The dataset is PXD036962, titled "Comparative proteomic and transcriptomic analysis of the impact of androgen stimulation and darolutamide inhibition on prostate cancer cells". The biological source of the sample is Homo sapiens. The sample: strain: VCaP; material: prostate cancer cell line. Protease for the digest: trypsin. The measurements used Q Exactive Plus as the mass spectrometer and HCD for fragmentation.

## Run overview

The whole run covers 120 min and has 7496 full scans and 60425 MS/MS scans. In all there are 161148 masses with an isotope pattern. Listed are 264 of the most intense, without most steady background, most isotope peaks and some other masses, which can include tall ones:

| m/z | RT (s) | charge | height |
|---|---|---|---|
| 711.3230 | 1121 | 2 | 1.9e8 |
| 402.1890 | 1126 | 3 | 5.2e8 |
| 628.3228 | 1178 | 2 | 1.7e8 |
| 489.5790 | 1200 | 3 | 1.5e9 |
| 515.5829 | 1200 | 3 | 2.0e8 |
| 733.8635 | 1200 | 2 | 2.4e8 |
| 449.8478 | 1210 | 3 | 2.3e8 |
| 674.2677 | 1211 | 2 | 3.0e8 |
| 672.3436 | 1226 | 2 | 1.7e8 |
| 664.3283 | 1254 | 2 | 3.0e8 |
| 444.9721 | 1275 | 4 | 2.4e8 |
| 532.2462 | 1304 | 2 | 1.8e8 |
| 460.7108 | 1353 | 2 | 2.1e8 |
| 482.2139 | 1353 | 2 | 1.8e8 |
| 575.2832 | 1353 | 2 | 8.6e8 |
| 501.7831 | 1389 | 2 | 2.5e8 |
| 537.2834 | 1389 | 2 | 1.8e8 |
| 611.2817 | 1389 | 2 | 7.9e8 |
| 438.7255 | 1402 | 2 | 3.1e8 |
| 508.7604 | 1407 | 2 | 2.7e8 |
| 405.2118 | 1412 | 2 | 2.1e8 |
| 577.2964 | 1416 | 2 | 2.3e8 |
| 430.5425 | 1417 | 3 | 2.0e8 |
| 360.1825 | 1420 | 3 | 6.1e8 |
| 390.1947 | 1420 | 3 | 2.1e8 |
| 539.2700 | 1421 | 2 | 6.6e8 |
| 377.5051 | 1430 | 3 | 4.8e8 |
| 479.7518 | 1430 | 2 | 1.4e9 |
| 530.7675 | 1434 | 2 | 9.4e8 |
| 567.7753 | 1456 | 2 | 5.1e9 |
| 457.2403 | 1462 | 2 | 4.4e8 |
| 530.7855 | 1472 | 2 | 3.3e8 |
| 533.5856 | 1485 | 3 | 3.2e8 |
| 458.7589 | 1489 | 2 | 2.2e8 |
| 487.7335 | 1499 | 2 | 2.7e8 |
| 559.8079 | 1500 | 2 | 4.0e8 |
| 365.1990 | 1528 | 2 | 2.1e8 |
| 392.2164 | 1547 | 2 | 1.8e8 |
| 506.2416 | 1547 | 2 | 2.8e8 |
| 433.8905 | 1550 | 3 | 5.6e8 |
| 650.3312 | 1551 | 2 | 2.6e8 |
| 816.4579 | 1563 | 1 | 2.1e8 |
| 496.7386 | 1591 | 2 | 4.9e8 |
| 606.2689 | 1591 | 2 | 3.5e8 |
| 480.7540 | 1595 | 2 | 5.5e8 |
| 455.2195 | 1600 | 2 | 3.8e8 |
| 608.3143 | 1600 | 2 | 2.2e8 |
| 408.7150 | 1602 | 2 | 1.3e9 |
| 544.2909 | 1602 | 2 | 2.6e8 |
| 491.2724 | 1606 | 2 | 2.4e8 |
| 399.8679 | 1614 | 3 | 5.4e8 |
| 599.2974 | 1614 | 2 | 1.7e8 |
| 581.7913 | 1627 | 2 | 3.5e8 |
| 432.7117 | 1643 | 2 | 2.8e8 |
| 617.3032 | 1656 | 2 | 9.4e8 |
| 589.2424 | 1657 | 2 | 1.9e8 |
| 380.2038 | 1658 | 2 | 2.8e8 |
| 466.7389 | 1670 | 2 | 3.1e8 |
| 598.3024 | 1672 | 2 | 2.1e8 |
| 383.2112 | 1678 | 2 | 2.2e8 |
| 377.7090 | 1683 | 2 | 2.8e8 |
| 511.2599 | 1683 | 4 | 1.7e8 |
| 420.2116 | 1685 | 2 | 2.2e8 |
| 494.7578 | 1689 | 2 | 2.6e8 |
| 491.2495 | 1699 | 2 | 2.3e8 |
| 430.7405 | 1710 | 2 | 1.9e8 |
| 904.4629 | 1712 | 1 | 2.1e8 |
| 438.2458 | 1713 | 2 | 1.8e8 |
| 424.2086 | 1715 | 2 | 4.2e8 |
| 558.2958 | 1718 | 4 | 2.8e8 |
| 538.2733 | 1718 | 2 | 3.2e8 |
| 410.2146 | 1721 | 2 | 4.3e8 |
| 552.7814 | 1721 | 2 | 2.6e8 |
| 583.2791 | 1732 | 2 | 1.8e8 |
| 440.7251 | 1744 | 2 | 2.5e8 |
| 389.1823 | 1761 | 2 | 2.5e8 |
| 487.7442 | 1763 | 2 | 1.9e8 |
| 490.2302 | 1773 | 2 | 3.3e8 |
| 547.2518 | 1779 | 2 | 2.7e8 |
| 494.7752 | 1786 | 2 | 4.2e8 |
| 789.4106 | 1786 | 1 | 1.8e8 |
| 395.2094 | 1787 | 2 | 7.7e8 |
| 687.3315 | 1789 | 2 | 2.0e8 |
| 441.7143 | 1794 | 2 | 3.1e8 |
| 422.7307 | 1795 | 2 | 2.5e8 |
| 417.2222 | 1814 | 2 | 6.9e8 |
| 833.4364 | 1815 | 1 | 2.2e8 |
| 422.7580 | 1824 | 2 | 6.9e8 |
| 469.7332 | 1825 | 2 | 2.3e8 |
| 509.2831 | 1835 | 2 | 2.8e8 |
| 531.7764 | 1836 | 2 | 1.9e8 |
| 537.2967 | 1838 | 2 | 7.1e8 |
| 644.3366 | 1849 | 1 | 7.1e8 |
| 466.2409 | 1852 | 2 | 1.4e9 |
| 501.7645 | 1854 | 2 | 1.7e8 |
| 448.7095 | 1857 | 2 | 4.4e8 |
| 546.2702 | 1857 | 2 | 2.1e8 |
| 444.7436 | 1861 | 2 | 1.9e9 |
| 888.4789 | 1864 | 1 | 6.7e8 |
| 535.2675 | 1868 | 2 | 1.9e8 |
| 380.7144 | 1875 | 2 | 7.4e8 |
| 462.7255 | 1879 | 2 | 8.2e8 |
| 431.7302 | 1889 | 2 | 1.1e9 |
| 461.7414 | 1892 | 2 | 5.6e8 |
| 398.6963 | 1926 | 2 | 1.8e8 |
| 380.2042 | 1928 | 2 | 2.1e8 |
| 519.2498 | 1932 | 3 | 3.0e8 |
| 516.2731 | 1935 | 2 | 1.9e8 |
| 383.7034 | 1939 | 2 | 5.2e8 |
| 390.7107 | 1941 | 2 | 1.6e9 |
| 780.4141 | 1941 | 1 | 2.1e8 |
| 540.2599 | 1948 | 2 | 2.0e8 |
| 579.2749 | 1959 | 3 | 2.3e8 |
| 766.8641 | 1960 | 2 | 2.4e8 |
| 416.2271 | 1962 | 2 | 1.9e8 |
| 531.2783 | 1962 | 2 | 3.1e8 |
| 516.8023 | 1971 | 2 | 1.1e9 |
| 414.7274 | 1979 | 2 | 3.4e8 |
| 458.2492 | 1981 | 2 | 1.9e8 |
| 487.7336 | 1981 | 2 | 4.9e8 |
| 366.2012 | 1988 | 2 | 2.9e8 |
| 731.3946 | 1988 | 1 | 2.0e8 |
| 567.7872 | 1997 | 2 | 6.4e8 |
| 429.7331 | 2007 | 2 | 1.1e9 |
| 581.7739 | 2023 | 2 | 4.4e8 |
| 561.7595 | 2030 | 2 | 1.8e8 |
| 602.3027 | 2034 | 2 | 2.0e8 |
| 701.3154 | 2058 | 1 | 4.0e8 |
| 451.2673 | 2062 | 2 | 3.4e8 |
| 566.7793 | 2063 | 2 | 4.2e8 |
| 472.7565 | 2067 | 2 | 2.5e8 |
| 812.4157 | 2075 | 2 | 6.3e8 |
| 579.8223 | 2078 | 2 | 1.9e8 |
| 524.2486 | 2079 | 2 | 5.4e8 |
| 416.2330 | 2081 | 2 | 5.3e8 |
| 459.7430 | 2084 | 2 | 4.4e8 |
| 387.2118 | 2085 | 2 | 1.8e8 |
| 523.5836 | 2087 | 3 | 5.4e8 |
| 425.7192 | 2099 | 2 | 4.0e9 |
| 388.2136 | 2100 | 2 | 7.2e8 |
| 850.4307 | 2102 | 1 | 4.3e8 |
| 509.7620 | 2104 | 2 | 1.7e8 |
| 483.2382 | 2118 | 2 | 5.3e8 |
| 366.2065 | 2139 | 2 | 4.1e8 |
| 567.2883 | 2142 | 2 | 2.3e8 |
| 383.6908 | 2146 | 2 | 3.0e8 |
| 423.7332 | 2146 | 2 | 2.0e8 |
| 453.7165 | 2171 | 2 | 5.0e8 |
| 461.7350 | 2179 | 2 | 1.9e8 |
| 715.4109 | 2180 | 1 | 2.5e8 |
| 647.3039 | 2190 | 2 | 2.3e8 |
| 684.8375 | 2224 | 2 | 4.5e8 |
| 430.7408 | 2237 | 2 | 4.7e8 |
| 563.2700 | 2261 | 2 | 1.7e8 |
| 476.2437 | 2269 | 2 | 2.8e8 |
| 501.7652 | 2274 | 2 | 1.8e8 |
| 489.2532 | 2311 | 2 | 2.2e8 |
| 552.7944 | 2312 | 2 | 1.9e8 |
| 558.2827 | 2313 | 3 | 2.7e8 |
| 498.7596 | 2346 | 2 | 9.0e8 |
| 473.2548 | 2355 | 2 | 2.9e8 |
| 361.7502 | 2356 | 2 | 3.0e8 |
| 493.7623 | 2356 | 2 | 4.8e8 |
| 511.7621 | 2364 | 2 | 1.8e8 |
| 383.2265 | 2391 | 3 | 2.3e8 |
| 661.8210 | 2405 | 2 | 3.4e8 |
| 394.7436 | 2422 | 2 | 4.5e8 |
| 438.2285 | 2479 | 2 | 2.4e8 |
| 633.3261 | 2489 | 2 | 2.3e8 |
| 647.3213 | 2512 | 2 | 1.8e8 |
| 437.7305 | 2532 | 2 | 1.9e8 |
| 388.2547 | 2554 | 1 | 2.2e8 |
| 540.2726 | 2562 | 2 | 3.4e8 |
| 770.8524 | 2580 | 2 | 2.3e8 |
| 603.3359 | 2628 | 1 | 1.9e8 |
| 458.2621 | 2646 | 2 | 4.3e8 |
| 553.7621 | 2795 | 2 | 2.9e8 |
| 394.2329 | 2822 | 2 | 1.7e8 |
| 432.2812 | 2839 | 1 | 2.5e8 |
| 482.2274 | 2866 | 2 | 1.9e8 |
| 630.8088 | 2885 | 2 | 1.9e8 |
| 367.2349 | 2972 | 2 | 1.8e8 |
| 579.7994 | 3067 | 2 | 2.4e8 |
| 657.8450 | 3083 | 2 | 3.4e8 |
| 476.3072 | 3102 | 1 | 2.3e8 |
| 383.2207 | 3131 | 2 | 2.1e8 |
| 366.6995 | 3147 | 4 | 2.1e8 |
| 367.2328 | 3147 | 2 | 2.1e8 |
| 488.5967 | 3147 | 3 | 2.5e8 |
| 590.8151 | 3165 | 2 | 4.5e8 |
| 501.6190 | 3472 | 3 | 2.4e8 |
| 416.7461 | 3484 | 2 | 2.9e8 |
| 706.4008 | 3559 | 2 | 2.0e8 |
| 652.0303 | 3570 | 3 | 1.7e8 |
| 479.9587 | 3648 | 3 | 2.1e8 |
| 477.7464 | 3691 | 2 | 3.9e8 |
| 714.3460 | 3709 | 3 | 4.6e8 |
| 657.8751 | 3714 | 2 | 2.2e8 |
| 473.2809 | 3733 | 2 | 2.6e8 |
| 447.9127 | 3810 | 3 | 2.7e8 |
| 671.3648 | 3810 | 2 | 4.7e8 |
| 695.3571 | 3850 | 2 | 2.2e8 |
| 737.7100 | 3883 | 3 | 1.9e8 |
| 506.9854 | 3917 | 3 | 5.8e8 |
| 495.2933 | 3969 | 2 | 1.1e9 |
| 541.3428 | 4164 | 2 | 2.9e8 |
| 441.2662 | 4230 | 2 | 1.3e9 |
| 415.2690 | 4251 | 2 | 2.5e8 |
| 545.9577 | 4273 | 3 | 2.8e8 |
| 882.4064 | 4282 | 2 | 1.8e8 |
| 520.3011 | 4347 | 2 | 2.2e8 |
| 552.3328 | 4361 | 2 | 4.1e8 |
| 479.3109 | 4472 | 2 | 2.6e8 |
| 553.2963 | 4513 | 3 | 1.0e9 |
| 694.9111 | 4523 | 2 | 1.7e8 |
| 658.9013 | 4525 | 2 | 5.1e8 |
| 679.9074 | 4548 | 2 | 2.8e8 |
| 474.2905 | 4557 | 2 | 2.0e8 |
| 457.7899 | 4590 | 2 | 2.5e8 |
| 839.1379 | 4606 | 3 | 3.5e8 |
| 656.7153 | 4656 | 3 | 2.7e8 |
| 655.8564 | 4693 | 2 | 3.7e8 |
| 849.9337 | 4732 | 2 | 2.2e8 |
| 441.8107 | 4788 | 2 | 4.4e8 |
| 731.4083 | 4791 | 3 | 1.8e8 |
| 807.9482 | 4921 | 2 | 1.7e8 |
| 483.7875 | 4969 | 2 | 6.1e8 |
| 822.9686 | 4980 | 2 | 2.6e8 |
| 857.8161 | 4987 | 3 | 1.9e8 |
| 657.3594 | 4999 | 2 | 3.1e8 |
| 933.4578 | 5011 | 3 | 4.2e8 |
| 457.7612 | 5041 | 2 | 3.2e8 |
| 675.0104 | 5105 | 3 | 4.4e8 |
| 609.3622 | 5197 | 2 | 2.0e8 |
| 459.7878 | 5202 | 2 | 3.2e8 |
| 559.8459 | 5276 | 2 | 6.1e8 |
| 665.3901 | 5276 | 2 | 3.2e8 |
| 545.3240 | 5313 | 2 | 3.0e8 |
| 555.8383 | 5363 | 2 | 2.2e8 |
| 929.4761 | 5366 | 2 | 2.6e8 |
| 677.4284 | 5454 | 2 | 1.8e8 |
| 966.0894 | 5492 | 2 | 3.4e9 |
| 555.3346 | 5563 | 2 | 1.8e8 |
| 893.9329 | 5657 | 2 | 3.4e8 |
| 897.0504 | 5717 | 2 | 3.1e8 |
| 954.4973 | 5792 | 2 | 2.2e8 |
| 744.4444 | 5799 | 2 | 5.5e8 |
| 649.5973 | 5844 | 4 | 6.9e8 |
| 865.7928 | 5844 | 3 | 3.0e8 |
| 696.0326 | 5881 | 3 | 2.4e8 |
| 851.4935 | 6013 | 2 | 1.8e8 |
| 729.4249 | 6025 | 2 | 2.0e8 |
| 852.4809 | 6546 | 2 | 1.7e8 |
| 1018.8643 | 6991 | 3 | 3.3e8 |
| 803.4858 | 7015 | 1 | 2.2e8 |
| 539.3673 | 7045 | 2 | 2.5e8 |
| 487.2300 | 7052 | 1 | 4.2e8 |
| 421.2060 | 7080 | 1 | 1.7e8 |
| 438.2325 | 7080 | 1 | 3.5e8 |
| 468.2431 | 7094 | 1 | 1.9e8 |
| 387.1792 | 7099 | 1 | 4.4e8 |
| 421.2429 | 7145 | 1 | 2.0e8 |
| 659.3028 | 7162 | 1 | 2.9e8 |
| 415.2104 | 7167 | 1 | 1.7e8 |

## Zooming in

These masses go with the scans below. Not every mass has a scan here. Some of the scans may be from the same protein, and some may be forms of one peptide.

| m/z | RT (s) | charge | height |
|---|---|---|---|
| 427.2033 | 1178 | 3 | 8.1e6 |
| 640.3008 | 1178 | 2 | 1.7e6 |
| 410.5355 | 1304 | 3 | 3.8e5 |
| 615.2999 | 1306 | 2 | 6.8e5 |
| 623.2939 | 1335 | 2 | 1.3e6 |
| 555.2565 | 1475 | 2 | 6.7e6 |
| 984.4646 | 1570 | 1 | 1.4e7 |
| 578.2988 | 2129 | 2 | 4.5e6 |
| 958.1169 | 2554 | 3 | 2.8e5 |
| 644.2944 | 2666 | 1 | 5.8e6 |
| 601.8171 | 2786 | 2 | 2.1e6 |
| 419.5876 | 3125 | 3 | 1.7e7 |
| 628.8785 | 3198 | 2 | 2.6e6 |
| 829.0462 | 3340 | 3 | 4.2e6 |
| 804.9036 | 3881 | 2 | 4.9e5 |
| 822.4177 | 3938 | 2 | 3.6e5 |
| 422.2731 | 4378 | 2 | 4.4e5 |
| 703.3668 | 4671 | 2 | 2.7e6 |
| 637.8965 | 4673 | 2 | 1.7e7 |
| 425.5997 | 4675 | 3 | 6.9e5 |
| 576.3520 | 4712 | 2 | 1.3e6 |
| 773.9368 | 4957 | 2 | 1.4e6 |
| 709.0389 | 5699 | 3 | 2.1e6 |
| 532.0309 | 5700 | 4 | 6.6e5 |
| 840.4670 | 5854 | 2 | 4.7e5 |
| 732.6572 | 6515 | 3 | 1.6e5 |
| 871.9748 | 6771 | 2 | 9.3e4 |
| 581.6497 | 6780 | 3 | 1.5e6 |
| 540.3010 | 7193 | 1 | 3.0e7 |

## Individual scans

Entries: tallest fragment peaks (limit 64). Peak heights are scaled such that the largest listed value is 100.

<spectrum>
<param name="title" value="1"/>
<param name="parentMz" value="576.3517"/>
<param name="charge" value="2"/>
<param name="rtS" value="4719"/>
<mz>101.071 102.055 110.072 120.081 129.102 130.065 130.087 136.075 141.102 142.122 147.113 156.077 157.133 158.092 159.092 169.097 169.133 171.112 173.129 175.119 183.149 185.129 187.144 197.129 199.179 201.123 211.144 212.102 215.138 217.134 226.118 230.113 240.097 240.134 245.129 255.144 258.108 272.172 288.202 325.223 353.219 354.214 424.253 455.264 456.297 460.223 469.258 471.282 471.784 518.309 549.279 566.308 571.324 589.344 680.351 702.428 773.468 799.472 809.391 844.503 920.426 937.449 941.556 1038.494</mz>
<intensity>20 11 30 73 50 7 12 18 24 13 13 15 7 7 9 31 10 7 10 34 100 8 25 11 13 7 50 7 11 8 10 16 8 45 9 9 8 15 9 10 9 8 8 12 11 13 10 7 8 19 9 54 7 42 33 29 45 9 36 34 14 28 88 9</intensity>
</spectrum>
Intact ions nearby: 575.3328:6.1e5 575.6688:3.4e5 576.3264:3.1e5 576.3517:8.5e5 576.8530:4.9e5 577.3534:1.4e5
Assignment: PLPAALAFVPR [99%]
Fragment annotation:
- immonium F, 120.081
- int. PA-CO, 141.102
- int. AL-CO, 157.133
- y1-NH3, 158.092
- int. PA, 169.097
- int. VP-CO, 169.133
- y1, 175.119
- a2, 183.149
- int. AL, 185.129
- int. VP, 197.129
- b2, 211.144
- int. PAA, 240.134
- y2-NH3, 255.144
- y2, 272.172
- int. LPAA, 353.219
- y3-NH3, 354.214
- int. PAALA, 424.253
- y9(2+), 471.282
- y9(2+) iso1, 471.784
- y4, 518.309
- int. PAALAF, 571.324
- y5, 589.344
- y6, 702.428
- y7, 773.468
- y8, 844.503
- y9, 941.556

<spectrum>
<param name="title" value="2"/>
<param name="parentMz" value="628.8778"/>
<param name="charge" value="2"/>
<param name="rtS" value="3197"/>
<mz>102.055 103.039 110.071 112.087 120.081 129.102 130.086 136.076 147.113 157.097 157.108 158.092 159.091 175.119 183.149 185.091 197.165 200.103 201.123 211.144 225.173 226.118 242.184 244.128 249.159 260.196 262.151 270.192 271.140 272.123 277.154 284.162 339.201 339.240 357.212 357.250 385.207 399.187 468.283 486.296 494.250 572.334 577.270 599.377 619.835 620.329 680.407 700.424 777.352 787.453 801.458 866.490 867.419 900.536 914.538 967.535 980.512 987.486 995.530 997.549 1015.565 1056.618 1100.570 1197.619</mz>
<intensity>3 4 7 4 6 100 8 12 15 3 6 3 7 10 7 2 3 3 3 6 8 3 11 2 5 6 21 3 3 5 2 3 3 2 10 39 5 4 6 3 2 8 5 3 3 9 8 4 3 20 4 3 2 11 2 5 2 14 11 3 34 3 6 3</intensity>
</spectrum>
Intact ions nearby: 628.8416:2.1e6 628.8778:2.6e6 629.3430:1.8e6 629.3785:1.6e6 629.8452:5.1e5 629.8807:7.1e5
Assignment: IKDLSTIEPLK [65%]; or LKDISTLEPLK [30%]
I/L variants: identical fragment masses.
Fragment annotation for the leading candidate:
- immonium E, 102.055
- y1-H2O, 129.102
- y1-NH3, 130.086
- y1, 147.113
- b2, 242.184
- y2, 260.196
- b3-H2O, 339.201
- y3-H2O, 339.240
- b3, 357.212
- y3, 357.250
- y4-H2O, 468.283
- y4, 486.296
- y10(2+), 572.334
- y5, 599.377
- y6, 700.424
- y7, 787.453
- y8, 900.536
- b9, 997.549
- y9, 1015.565

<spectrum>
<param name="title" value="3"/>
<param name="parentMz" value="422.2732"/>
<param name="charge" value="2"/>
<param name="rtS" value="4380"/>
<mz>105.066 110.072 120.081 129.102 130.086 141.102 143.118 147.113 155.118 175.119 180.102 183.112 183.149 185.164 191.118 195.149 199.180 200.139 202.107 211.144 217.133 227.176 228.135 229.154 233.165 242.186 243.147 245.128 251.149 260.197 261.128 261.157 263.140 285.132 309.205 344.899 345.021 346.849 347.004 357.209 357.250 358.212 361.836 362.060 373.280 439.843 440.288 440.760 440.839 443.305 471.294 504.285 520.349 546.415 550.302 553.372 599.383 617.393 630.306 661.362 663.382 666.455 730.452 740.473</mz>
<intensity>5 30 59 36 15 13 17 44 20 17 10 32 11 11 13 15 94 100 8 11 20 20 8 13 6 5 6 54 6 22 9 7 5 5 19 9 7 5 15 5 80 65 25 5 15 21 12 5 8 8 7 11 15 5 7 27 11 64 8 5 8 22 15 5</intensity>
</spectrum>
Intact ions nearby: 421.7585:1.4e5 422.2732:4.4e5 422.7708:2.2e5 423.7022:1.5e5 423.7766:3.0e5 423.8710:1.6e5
Assignment: LLLM[+15.9949]PLK [99%]
Fragment annotation:
- y1-H2O, 129.102
- y1-NH3, 130.086
- y1, 147.113
- a2, 199.180
- b2, 227.176
- y2-H2O, 242.186
- y2, 260.197
- y3, 357.250
- y4-CH4SO, 440.288
- y4, 504.285
- b5-CH4SO, 520.349
- y5-CH4SO, 553.372
- y6-CH4SO, 666.455
- y6, 730.452

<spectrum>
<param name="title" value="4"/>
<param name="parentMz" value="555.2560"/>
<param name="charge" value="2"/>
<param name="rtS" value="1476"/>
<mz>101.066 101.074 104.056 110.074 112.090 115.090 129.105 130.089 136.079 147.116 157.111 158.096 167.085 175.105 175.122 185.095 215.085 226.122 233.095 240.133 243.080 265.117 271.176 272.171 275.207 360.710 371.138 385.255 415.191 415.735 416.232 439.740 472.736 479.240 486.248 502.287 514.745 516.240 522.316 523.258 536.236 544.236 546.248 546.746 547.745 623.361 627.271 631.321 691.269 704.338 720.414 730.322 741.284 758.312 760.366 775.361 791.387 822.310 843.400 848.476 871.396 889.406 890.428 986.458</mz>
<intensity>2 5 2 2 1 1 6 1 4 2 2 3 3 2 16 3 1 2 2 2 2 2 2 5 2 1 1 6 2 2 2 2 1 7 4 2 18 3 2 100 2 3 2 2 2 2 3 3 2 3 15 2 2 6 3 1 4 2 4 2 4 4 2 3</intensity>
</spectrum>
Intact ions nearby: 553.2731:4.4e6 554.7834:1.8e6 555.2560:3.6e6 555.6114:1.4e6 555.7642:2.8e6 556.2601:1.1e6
Assignment: REEEM[+15.9949]MIR [85%]
Fragment annotation:
- y1-NH3, 158.096
- y1, 175.122
- y2-NH3, 271.176
- b3, 415.191
- a4, 516.240
- prec-CH4SO(2+), 523.258
- b4, 544.236
- prec-H2O(2+), 546.248
- prec-NH3(2+), 546.746
- b5-CH4SO, 627.271
- y5-CH4SO, 631.321
- b5, 691.269
- b6-CH4SO, 758.312
- y6-CH4SO, 760.366
- b6, 822.310
- b7-CH4SO, 871.396
- y7-CH4SO, 889.406

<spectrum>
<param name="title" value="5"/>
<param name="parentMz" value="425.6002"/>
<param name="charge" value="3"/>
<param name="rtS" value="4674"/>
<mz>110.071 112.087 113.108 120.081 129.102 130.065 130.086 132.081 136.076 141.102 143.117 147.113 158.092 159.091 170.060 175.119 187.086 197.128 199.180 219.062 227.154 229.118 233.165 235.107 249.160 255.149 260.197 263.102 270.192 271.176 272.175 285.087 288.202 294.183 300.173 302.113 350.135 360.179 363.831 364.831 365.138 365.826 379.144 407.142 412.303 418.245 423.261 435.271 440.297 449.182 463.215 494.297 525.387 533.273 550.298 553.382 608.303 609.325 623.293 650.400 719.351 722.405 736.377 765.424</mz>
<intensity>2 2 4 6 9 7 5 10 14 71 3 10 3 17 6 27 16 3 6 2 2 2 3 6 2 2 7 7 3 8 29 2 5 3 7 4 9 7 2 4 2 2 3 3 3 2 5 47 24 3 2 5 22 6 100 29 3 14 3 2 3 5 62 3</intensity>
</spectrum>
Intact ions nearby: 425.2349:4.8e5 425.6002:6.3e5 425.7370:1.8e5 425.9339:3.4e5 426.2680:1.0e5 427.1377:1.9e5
Assignment: RILGLLDAYLK [99%]
Fragment annotation:
- immonium R-NH3, 112.087
- y1-H2O, 129.102
- y1-NH3, 130.086
- immonium Y, 136.076
- y1, 147.113
- y2, 260.197
- b2, 270.192
- a4, 412.303
- y7(2+), 418.245
- y3, 423.261
- b4, 440.297
- y4, 494.297
- a5, 525.387
- b5, 553.382
- y5, 609.325
- y6, 722.405

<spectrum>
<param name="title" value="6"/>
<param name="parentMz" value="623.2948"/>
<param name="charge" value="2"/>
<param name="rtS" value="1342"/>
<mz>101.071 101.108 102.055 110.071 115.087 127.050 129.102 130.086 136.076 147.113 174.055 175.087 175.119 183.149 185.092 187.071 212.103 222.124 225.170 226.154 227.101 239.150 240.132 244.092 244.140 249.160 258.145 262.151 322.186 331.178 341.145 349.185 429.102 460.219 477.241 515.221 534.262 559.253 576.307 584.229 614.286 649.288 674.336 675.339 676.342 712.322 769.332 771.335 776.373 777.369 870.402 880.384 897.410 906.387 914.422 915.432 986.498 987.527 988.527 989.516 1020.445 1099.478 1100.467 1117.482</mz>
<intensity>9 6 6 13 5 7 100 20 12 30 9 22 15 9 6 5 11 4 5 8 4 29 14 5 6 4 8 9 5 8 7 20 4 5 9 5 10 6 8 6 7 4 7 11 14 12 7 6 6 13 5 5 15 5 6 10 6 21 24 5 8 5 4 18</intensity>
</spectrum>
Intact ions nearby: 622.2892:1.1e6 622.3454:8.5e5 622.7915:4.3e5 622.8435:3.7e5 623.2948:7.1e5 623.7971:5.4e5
Assignment: KPNEGADGQW[+15.9949]K [90%]
Fragment annotation:
- immonium Q, 101.071
- a1, 101.108
- immonium E, 102.055
- y1-H2O, 129.102
- y1-NH3, 130.086
- y1, 147.113
- b2, 226.154
- int. GAD, 244.092
- b3-H2O, 322.186
- int. PNE, 341.145
- y2, 349.185
- y3-NH3, 460.219
- y3, 477.241
- y4, 534.262
- y10(2+), 559.253
- int. PNEGAD, 584.229
- prec-H2O(2+), 614.286
- y5, 649.288
- b7, 712.322
- b8, 769.332
- b9-NH3, 880.384
- b9, 897.410
- y8, 906.387
- y9, 1020.445
- b10, 1099.478
- y10-NH3, 1100.467
- y10, 1117.482

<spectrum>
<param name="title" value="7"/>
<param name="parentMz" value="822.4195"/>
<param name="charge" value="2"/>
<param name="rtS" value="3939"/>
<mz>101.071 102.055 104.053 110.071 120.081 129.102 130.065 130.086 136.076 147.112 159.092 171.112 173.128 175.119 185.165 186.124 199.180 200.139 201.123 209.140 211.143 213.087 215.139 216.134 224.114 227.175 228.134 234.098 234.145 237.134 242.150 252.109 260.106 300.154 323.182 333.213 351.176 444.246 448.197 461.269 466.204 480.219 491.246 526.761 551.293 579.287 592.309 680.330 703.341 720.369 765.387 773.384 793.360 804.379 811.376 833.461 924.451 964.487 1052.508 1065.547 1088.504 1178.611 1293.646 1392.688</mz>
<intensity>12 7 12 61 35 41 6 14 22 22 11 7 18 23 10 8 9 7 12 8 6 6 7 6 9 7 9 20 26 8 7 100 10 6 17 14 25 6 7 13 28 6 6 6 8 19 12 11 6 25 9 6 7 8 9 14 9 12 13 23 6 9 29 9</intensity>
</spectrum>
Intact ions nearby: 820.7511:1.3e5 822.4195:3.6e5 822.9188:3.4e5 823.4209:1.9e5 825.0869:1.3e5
Assignment: GGHVDLTMLGAMQVSK [99%]
Fragment annotation:
- immonium Q, 101.071
- immonium M, 104.053
- immonium H, 110.071
- y1-H2O, 129.102
- y1-NH3, 130.086
- y1, 147.112
- int. LG, 171.112
- int. QV-CO, 200.139
- int. HV-CO, 209.140
- int. LT, 215.139
- y2-H2O, 216.134
- a3, 224.114
- int. QV, 228.134
- b3-H2O, 234.098
- y2, 234.145
- int. HV, 237.134
- int. LGA, 242.150
- b3, 252.109
- int. MQ, 260.106
- a4, 323.182
- y3, 333.213
- b4, 351.176
- y4-NH3, 444.246
- b5-H2O, 448.197
- y4, 461.269
- b5, 466.204
- b10(2+), 491.246
- b11(2+), 526.761
- a6, 551.293
- b6, 579.287
- y5, 592.309
- b7, 680.330
- y7-NH3, 703.341
- y7, 720.369
- y14(2+), 765.387
- b8-H2O, 793.360
- b8, 811.376
- y8, 833.461
- b9, 924.451
- y9, 964.487
- b11, 1052.508
- y10, 1065.547
- y11, 1178.611
- y12, 1293.646
- b14-H2O, 1392.688

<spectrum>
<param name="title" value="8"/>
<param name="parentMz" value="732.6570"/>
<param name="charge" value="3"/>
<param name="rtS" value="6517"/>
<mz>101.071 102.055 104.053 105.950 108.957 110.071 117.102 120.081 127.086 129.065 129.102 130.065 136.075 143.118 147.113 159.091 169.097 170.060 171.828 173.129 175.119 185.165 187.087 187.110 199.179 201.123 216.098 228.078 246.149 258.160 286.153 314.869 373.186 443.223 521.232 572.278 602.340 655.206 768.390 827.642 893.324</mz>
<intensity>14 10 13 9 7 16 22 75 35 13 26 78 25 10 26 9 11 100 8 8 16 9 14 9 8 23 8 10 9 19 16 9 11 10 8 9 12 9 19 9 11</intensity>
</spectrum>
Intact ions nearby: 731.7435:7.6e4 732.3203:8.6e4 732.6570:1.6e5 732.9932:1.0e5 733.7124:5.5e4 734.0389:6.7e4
Assignment: none found

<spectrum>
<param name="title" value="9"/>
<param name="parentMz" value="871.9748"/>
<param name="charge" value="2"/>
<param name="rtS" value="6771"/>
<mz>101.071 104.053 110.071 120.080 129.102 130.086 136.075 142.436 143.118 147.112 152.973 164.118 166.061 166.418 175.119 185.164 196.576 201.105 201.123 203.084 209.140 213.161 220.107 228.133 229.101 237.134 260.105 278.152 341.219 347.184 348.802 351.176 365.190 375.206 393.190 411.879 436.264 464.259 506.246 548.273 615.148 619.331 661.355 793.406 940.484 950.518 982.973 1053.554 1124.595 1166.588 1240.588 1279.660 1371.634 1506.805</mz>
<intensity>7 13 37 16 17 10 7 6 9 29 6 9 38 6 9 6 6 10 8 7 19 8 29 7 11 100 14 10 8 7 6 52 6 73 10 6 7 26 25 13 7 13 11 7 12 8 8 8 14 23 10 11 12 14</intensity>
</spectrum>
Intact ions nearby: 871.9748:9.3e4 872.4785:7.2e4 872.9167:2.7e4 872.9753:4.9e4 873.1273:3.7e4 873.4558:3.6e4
Assignment: VHNLITDFLALMPMK [99%]
Fragment annotation:
- immonium M, 104.053
- immonium H, 110.071
- immonium F, 120.080
- y1-H2O, 129.102
- y1-NH3, 130.086
- y1, 147.112
- int. MP-CO, 201.105
- a2, 209.140
- int. NL, 228.133
- int. MP, 229.101
- b2, 237.134
- y2, 278.152
- int. NLI, 341.219
- b3, 351.176
- int. HNL, 365.190
- y3, 375.206
- a4, 436.264
- b4, 464.259
- y4, 506.246
- y5, 619.331
- b6-NH3, 661.355
- b7, 793.406
- b8, 940.484
- y8, 950.518
- b9, 1053.554
- b10, 1124.595
- y10, 1166.588
- y11, 1279.660
- y13, 1506.805

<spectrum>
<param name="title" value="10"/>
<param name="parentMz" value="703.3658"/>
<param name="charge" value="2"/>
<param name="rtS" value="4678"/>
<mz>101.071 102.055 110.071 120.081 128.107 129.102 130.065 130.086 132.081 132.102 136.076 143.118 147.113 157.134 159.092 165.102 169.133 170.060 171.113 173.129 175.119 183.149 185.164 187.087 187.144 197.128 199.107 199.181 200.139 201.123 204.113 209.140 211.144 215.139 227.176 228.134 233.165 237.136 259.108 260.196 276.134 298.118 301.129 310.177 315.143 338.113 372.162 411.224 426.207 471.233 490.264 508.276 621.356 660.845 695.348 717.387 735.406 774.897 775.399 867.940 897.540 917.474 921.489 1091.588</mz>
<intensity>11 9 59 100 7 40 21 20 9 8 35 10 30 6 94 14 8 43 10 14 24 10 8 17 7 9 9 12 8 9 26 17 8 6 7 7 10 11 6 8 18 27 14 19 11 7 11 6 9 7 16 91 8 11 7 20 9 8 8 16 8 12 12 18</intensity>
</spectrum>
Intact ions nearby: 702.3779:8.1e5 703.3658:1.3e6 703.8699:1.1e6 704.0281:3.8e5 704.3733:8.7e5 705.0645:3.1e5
Assignment: WQGLWNIPTYK [99%]
Fragment annotation:
- immonium Q, 101.071
- y1-H2O, 129.102
- y1-NH3, 130.086
- immonium Y, 136.076
- y1, 147.113
- immonium W, 159.092
- b2-NH3, 298.118
- y2, 310.177
- b2, 315.143
- b3, 372.162
- y3, 411.224
- int. GLWN, 471.233
- y4-H2O, 490.264
- y4, 508.276
- y5, 621.356
- y6-H2O, 717.387
- y6, 735.406
- y7, 921.489
- y9, 1091.588

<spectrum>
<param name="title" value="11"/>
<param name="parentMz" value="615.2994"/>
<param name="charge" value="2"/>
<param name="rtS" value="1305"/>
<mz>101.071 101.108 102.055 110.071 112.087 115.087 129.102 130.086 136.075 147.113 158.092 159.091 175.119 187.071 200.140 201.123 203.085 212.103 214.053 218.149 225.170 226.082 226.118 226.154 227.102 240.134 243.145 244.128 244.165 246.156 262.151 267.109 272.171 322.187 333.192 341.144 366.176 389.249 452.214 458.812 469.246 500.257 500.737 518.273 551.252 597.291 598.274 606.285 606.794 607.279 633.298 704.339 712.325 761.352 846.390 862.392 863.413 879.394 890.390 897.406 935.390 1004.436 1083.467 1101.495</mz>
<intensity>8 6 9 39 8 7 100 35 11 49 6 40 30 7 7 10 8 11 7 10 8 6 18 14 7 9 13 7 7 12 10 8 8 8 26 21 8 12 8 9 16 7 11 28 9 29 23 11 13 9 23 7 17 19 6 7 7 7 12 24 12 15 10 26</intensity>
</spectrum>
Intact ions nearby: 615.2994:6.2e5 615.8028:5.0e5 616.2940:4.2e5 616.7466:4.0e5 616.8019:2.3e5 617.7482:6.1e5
Against scan 6, the neutral mass is about 15.99 Da lighter. The peaks in common include scan 6's b2, b7, b9 and y1. Moved by the same mass: scan 6's y2 to 333.192, y4 to 518.273, y5 to 633.298, y8 to 890.390, y9 to 1004.436.
Assignment: KPNEGADGQWK [99%]
Fragment annotation:
- immonium Q, 101.071
- a1, 101.108
- immonium E, 102.055
- y1-H2O, 129.102
- y1-NH3, 130.086
- y1, 147.113
- immonium W, 159.091
- int. EG, 187.071
- int. PN, 212.103
- b2, 226.154
- b3-H2O, 322.187
- y2, 333.192
- int. PNE, 341.144
- b4-NH3, 452.214
- b4, 469.246
- y4-H2O, 500.257
- y4, 518.273
- y10(2+), 551.252
- b6, 597.291
- prec-H2O(2+), 606.285
- prec-NH3(2+), 606.794
- y5, 633.298
- y6, 704.339
- b7, 712.325
- y7, 761.352
- b9-H2O, 879.394
- y8, 890.390
- b9, 897.406
- y9, 1004.436
- y10, 1101.495

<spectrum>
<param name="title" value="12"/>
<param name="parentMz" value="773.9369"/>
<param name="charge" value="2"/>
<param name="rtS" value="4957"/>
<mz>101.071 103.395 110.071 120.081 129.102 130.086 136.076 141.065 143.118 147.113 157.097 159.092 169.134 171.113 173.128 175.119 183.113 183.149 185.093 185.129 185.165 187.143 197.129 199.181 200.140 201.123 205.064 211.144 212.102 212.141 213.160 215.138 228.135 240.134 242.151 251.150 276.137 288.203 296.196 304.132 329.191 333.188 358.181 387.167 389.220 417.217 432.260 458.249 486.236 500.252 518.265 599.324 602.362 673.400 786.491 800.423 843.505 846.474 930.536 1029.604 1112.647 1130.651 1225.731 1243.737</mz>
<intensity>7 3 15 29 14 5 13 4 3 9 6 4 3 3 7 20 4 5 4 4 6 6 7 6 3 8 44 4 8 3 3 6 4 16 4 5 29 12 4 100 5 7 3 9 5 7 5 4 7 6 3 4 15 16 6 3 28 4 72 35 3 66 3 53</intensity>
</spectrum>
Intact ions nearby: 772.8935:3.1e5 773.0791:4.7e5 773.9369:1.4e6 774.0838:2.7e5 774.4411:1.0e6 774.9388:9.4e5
Assignment: M[+15.9949]GVITVSGLAGLVSAR [99%]
Fragment annotation:
- int. GV-CO, 129.102
- b2-CH4SO, 141.065
- int. GL-CO, 143.118
- int. GV, 157.097
- int. GL, 171.113
- int. TV-CO, 173.128
- y1, 175.119
- int. TV-H2O, 183.113
- int. LA, 185.129
- int. VI-CO, 185.165
- int. IT-CO, 187.143
- int. IT-H2O, 197.129
- int. TV, 201.123
- b2, 205.064
- int. VI, 213.160
- int. IT, 215.138
- b3-CH4SO, 240.134
- int. GLA, 242.151
- a3, 276.137
- b3, 304.132
- y3, 333.188
- a4, 389.220
- b4, 417.217
- y4, 432.260
- b5-H2O, 500.252
- b5, 518.265
- b6-H2O, 599.324
- y6, 602.362
- y7, 673.400
- y8, 786.491
- y9, 843.505
- y10, 930.536
- y11, 1029.604
- y12-H2O, 1112.647
- y12, 1130.651
- y13-H2O, 1225.731
- y13, 1243.737

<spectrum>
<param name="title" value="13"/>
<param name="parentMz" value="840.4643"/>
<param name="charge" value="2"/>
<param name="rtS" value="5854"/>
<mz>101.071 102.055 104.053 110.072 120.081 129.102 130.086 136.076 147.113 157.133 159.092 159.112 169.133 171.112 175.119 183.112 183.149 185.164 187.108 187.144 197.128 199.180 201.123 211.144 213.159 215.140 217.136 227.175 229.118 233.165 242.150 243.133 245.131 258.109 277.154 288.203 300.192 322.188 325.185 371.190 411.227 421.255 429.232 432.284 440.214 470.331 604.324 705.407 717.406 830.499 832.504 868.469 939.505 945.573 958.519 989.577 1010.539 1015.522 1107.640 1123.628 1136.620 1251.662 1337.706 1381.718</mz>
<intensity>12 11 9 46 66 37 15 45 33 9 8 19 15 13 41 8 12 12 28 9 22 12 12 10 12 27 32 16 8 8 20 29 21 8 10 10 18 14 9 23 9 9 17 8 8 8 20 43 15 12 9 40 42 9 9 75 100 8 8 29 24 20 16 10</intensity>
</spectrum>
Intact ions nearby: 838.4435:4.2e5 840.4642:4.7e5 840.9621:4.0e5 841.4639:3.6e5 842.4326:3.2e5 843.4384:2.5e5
Assignment: SVLEQIAAYGQVVFR [99%]
Fragment annotation:
- immonium Q, 101.071
- immonium E, 102.055
- immonium F, 120.081
- immonium Y, 136.076
- a2, 159.112
- y1, 175.119
- int. VL-CO, 185.164
- b2, 187.108
- int. VL, 213.159
- int. LE-CO, 215.140
- int. QI, 242.150
- int. LE, 243.133
- int. EQ, 258.109
- b3, 300.192
- y2, 322.188
- int. LEQ, 371.190
- b4-H2O, 411.227
- y3, 421.255
- b4, 429.232
- y6, 705.407
- y7, 868.469
- y8, 939.505
- y9, 1010.539
- y10, 1123.628

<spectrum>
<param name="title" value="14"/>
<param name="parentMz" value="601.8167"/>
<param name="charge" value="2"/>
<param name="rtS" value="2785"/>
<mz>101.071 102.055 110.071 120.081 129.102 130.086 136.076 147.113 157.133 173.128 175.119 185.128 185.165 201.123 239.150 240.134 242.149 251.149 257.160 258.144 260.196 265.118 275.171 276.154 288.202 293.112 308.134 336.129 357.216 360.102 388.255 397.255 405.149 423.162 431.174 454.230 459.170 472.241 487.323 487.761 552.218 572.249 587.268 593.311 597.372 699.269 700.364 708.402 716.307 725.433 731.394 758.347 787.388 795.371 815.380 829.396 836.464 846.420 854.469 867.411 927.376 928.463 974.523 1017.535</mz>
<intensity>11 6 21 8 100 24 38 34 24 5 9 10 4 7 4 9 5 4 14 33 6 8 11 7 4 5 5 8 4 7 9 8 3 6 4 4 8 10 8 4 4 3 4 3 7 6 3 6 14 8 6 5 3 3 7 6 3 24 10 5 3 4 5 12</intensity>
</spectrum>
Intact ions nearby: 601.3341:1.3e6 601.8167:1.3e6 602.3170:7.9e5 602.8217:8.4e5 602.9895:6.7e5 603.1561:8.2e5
Assignment: [+27.9949]-SLKDEDVLQK [90%]
Fragment annotation:
- immonium Q, 101.071
- immonium E, 102.055
- y1-H2O, 129.102
- y1-NH3, 130.086
- y1, 147.113
- a2, 201.123
- y2-H2O, 257.160
- y2-NH3, 258.144
- y2, 275.171
- b3, 357.216
- int. DED, 360.102
- y3, 388.255
- b4-H2O, 454.230
- int. DEDV, 459.170
- b4, 472.241
- y4, 487.323
- y8(2+), 487.761
- b6, 716.307
- y6, 731.394
- a7, 787.388
- b7, 815.380
- y7-NH3, 829.396
- y7, 846.420
- b8, 928.463
- y8, 974.523

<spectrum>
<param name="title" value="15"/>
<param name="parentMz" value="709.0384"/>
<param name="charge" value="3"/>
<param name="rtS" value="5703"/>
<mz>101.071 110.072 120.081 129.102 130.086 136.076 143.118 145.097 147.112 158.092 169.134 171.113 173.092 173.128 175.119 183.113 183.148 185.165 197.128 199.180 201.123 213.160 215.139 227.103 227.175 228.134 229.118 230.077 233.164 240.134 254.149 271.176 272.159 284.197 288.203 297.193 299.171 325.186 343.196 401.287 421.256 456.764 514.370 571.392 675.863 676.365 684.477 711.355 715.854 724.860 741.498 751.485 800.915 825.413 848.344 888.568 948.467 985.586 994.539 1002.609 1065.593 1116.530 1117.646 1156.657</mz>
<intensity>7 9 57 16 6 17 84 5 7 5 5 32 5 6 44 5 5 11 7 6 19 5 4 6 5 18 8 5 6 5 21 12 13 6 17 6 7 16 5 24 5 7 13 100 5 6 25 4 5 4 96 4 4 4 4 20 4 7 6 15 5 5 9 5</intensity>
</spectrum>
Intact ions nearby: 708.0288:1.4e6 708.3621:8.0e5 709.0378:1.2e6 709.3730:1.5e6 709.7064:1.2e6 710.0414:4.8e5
Assignment: GLTAVSNNAGVDNFGLGLLLR and an aluminium ion in place of three protons (+23.958 Da), position not fixed by the fragments [90%]
Fragment annotation:
- immonium F, 120.081
- a2, 143.118
- int. TA-CO, 145.097
- y1-NH3, 158.092
- b2, 171.113
- int. TA, 173.092
- y1, 175.119
- int. LT-H2O, 197.128
- int. LL-CO, 199.180
- int. LT, 215.139
- int. LL, 227.175
- int. AGV, 228.134
- b3-H2O, 254.149
- y2-NH3, 271.176
- b3, 272.159
- int. LGL, 284.197
- y2, 288.203
- b4-H2O, 325.186
- b4, 343.196
- y3, 401.287
- y4, 514.370
- y5, 571.392
- y13-H2O(2+), 675.863
- y13-H2O(2+) iso1, 676.365
- y6, 684.477
- y7, 741.498
- y8, 888.568
- y9-NH3, 985.586
- y9, 1002.609

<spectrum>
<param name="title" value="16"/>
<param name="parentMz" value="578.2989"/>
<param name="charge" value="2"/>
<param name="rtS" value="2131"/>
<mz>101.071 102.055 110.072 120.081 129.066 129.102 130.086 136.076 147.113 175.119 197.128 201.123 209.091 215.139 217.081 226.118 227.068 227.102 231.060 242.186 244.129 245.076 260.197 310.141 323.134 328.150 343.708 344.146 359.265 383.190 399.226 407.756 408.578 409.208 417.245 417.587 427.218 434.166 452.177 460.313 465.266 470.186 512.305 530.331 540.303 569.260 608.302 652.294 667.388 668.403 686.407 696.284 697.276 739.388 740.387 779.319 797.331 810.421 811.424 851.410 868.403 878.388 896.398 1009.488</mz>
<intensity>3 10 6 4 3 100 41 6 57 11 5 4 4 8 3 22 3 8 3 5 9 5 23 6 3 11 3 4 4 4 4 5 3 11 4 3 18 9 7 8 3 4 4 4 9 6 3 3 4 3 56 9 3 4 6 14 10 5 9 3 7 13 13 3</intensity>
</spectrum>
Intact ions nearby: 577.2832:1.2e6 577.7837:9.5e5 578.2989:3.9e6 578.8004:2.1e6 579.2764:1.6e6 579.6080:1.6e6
Assignment: EDD[-18.0106]KPETVIK [60%]; or ED[-18.0106]DKPETVIK [25%]; or E[-18.0106]DDKPETVIK [5%]
Positional isomers that this scan does not fully resolve.
Fragment annotation for the leading candidate:
- a1, 102.055
- y1-H2O, 129.102
- y1-NH3, 130.086
- y1, 147.113
- int. TV, 201.123
- int. PE-H2O, 209.091
- a2, 217.081
- int. D[-18.0106]K, 226.118
- b2-H2O, 227.068
- int. PE, 227.102
- y2-H2O, 242.186
- b2, 245.076
- y2, 260.197
- int. PET-H2O, 310.141
- int. PET, 328.150
- y6(2+), 343.708
- y3, 359.265
- y7(2+), 407.756
- int. PETV, 427.218
- b4-H2O, 452.177
- y4, 460.313
- b4, 470.186
- int. PETVI, 540.303
- y6-H2O, 668.403
- y6, 686.407
- b6, 696.284
- b7-H2O, 779.319
- b7, 797.331
- a8, 868.403
- b8-H2O, 878.388
- b8, 896.398
- b9, 1009.488

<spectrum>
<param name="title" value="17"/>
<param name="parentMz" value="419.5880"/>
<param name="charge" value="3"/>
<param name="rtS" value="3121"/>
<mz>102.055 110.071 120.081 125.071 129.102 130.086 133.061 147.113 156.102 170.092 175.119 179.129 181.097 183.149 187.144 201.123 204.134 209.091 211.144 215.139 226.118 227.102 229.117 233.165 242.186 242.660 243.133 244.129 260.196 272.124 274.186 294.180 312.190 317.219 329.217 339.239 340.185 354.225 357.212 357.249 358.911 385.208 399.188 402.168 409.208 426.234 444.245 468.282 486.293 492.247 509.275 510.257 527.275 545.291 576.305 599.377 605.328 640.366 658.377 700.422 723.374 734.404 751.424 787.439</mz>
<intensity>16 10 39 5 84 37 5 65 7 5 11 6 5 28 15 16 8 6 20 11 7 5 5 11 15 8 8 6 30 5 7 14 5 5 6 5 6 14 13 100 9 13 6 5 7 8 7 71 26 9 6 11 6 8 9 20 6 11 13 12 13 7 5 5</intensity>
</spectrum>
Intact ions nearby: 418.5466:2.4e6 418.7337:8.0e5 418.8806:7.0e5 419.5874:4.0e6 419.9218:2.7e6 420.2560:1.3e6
Assignment: IKDLSTIEPLK [65%]; or LKDISTLEPLK [30%]
I/L variants: identical fragment masses.
Fragment annotation for the leading candidate:
- immonium E, 102.055
- y1-H2O, 129.102
- y1-NH3, 130.086
- y1, 147.113
- y3(2+), 179.129
- int. PL-CO, 183.149
- int. TI-CO, 187.144
- int. LS, 201.123
- int. EP-H2O, 209.091
- int. PL, 211.144
- int. TI, 215.139
- int. EP, 227.102
- int. DL, 229.117
- b2, 242.186
- int. IE, 243.133
- int. KD, 244.129
- y2, 260.196
- a3, 329.217
- y3-H2O, 339.239
- b3-NH3, 340.185
- b3, 357.212
- y3, 357.249
- int. KDLS, 444.245
- y4-H2O, 468.282
- y4, 486.293
- y5, 599.377
- b6-H2O, 640.366
- b6, 658.377
- y6, 700.422

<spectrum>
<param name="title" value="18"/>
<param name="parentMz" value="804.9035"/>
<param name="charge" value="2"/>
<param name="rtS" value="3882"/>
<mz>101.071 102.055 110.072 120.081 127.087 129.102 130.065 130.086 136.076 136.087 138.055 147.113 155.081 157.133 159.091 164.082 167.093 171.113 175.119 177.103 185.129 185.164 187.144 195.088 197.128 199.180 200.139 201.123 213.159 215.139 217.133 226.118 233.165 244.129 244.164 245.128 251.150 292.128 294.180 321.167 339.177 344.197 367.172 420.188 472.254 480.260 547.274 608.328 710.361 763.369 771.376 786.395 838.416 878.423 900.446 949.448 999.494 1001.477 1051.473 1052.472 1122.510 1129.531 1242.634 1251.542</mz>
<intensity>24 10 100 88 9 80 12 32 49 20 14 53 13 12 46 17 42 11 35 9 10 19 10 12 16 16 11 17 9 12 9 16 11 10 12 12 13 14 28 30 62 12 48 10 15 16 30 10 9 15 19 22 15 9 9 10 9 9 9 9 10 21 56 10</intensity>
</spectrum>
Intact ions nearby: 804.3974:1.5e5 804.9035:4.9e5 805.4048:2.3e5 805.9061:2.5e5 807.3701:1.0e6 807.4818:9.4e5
Assignment: ATGHPFVQYQWFK [99%]
Fragment annotation:
- immonium Q, 101.071
- immonium H, 110.072
- immonium F, 120.081
- y1-H2O, 129.102
- y1-NH3, 130.086
- immonium Y, 136.076
- y1, 147.113
- b2-H2O, 155.081
- immonium W, 159.091
- int. GH-CO, 167.093
- int. GH, 195.088
- int. PF-CO, 217.133
- int. PF, 245.128
- int. QY, 292.128
- y2, 294.180
- a4, 339.177
- int. PFV, 344.197
- b4, 367.172
- int. QYQ, 420.188
- int. PFVQ, 472.254
- y3, 480.260
- y4, 608.328
- b7, 710.361
- y5, 771.376
- b8, 838.416
- b9, 1001.477
- b10, 1129.531
- y9, 1242.634

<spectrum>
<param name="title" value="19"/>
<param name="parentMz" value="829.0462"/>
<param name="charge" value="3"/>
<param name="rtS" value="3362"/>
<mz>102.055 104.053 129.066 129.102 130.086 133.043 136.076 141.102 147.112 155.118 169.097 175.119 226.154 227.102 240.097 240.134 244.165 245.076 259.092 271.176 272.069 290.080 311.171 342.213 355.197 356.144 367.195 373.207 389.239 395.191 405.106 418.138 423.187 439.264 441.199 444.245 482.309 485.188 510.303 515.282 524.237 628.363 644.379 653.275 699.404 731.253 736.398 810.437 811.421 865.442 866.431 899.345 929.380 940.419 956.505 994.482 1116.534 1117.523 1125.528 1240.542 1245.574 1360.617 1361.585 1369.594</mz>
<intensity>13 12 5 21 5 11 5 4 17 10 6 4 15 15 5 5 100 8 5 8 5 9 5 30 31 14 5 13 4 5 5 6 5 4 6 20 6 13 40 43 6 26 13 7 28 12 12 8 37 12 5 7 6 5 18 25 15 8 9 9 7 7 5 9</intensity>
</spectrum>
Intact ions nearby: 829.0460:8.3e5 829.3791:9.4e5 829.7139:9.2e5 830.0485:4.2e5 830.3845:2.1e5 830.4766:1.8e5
Assignment: KAAAPAPEEEMDEC[+57.0215]EQALAAEPK [99%]
Fragment annotation:
- immonium E, 102.055
- immonium M, 104.053
- y1-H2O, 129.102
- y1-NH3, 130.086
- immonium C(cam), 133.043
- int. AP-CO, 141.102
- y1, 147.112
- int. AP, 169.097
- y2-H2O, 226.154
- int. PE, 227.102
- int. AAP, 240.134
- y2, 244.165
- int. DE, 245.076
- int. EE, 259.092
- b3, 271.176
- int. EC[+57.0215]-H2O, 272.069
- int. EC[+57.0215], 290.080
- int. AAAP, 311.171
- b4, 342.213
- y3-H2O, 355.197
- int. PEE, 356.144
- y3, 373.207
- int. PAPE, 395.191
- int. DEC[+57.0215], 405.106
- int. C[+57.0215]EQ, 418.138
- b5, 439.264
- y4, 444.245
- a6, 482.309
- int. PEEE, 485.188
- b6, 510.303
- y5, 515.282
- int. PAPEE, 524.237
- y6, 628.363
- int. PAPEEE, 653.275
- y7, 699.404
- int. PEEEMD, 731.253
- b8, 736.398
- y8-NH3, 810.437
- b9, 865.442
- b17(2+), 929.380
- y9, 956.505
- b10, 994.482
- y10, 1116.534
- b11, 1125.528
- b12, 1240.542
- y11, 1245.574
- b13, 1369.594

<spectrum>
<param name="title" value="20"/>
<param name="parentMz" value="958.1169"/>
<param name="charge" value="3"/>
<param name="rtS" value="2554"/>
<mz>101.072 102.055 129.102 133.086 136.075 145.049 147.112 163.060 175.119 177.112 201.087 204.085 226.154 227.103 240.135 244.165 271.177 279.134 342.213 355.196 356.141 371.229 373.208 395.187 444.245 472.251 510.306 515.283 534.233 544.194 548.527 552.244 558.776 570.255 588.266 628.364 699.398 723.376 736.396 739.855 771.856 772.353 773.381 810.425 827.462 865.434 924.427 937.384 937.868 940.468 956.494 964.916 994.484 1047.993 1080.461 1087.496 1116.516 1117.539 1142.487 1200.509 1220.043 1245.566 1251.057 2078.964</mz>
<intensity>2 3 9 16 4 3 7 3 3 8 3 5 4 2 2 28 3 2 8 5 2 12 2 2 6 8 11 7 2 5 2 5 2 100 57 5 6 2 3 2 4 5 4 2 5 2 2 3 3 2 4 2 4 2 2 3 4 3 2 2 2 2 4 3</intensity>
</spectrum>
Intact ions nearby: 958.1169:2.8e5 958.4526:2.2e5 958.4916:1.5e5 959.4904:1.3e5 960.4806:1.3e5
Assignment: EEKKAAAPAPEEEMDEC[+57.0215]EQALAAEPK at M+1 [90%]
Fragment annotation:
- immonium Q, 101.072
- a1, 102.055
- y1-H2O, 129.102
- y1, 147.112
- y2-H2O, 226.154
- int. AAP, 240.135
- y2, 244.165
- int. KAA, 271.177
- int. KAAA, 342.213
- y3-H2O, 355.196
- y3, 373.208
- y4, 444.245
- b4, 515.283
- y10(2+), 558.776
- y6, 628.364
- y7, 699.398
- y8-NH3, 810.425
- y8, 827.462
- y9, 956.494
- y10, 1116.516
- y11, 1245.566

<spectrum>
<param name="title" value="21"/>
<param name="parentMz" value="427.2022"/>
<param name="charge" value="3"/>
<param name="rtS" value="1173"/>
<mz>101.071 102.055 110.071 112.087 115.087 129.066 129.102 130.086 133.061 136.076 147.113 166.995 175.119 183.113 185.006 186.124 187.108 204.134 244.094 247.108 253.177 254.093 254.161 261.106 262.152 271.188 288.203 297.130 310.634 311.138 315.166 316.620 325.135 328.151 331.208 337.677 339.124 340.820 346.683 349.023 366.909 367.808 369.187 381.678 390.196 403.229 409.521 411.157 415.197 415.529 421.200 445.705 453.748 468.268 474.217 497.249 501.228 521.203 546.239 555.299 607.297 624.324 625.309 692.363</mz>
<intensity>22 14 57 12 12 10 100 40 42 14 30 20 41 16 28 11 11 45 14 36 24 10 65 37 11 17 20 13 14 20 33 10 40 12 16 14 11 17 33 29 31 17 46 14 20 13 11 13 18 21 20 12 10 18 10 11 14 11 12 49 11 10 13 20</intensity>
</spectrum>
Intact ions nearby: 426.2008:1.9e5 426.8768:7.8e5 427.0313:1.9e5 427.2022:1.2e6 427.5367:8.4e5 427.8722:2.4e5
Assignment: RPDQQLQGEGK, carrying an aluminium ion in place of three protons (+23.958 Da) at an undetermined site [90%]
Fragment annotation:
- immonium Q, 101.071
- immonium E, 102.055
- immonium R-NH3, 112.087
- y1-H2O, 129.102
- y1-NH3, 130.086
- y1, 147.113
- y2-H2O, 186.124
- y2-NH3, 187.108
- y2, 204.134
- int. GEG, 244.094
- b2, 254.161
- b4(2+), 261.106
- y3-H2O, 315.166
- b5-NH3(2+), 316.620
- b5(2+), 325.135
- b6(2+), 381.678
- y4, 390.196
- prec-H2O(3+), 421.200
- b7(2+), 445.705
- b8(2+), 474.217
- y5-NH3, 501.228
- b4, 521.203

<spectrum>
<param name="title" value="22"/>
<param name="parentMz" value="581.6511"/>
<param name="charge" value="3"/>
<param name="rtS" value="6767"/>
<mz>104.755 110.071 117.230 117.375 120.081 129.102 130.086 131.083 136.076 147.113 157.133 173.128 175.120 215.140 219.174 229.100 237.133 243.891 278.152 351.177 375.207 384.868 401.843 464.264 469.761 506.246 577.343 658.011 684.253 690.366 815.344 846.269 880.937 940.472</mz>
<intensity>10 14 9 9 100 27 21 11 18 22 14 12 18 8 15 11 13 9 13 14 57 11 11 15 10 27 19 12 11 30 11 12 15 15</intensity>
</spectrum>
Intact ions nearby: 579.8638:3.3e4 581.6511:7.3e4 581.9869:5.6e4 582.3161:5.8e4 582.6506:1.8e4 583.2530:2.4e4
Same neutral mass as scan 9, in a different charge state and at about the same time. Recurring here: scan 9's b2, b3, b4, b8, y1, y2, y3 and y4.
Assignment: VHNLITDFLALMPMK [99%]
Fragment annotation:
- immonium H, 110.071
- immonium F, 120.081
- y1-H2O, 129.102
- y1-NH3, 130.086
- y1, 147.113
- int. IT, 215.140
- int. MP, 229.100
- b2, 237.133
- y2, 278.152
- b3, 351.177
- y3, 375.207
- b4, 464.264
- y4, 506.246
- b5, 577.343
- y6, 690.366
- b8, 940.472

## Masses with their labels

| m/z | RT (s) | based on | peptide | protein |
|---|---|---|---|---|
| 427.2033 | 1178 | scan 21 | RPDQQLQGEGK with an aluminium ion in place of three protons (+23.958 Da) (unlocalised) | SERBP1 |
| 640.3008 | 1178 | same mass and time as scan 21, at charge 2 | RPDQQLQGEGK with an aluminium ion in place of three protons (+23.958 Da) (unlocalised) | SERBP1 |
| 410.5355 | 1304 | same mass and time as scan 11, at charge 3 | KPNEGADGQWK | SERBP1 |
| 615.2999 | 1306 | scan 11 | KPNEGADGQWK | SERBP1 |
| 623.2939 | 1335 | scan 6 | KPNEGADGQW[+15.9949]K | SERBP1 |
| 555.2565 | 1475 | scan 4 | REEEM[+15.9949]MIR | SFPQ |
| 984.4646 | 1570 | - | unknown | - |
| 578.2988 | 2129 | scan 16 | EDD[-18.0106]KPETVIK (site uncertain) | AK3 |
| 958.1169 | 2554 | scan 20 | EEKKAAAPAPEEEMDEC[+57.0215]EQALAAEPK at M+1 | EEF1G |
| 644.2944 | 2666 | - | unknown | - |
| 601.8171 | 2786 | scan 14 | [+27.9949]-SLKDEDVLQK | TECR |
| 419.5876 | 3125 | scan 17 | IKDLSTIEPLK (I or L uncertain) | ANP32A (or a close relative) |
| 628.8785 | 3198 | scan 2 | IKDLSTIEPLK (I or L uncertain) | ANP32A (or a close relative) |
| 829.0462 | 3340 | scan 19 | KAAAPAPEEEMDEC[+57.0215]EQALAAEPK | EEF1G |
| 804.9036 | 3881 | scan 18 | ATGHPFVQYQWFK | MALT1 |
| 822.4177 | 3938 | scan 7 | GGHVDLTMLGAMQVSK | OXCT1 |
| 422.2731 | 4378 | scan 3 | LLLM[+15.9949]PLK | SLC4A4 |
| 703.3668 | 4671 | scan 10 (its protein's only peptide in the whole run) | WQGLWNIPTYK | PTDSS2 (rests on one peptide) |
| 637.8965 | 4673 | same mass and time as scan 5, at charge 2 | RILGLLDAYLK | EEF1G |
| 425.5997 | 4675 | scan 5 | RILGLLDAYLK | EEF1G |
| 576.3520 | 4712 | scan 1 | PLPAALAFVPR | HECTD3 |
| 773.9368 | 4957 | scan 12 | M[+15.9949]GVITVSGLAGLVSAR | APOOL |
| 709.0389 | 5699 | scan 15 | GLTAVSNNAGVDNFGLGLLLR with an aluminium ion in place of three protons (+23.958 Da) (unlocalised) | OXCT1 |
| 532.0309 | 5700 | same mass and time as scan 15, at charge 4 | GLTAVSNNAGVDNFGLGLLLR with an aluminium ion in place of three protons (+23.958 Da) (unlocalised) | OXCT1 |
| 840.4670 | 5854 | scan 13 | SVLEQIAAYGQVVFR | TUBGCP5 |
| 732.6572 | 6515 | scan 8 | unknown | - |
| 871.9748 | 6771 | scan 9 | VHNLITDFLALMPMK | NUP205 |
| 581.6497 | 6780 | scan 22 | VHNLITDFLALMPMK | NUP205 |
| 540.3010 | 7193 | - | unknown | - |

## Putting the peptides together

- Scans 5, 19 and 20: 3 peptides of Elongation factor 1-gamma (EEF1G, P26641). These scans cover residues 137-147 and 250-275 of its 437 residues.
- Scans 6, 11 and 21: 2 peptides of SERPINE1 mRNA-binding protein 1 (SERBP1, Q8NC51). These scans cover residues 112-122 and 310-320 of its 408 residues.
- Scans 7 and 15: 2 peptides of Succinyl-CoA:3-ketoacid coenzyme A transferase 1, mitochondrial (OXCT1, P55809). These scans cover residues 84-104 and 391-406 of its 520 residues.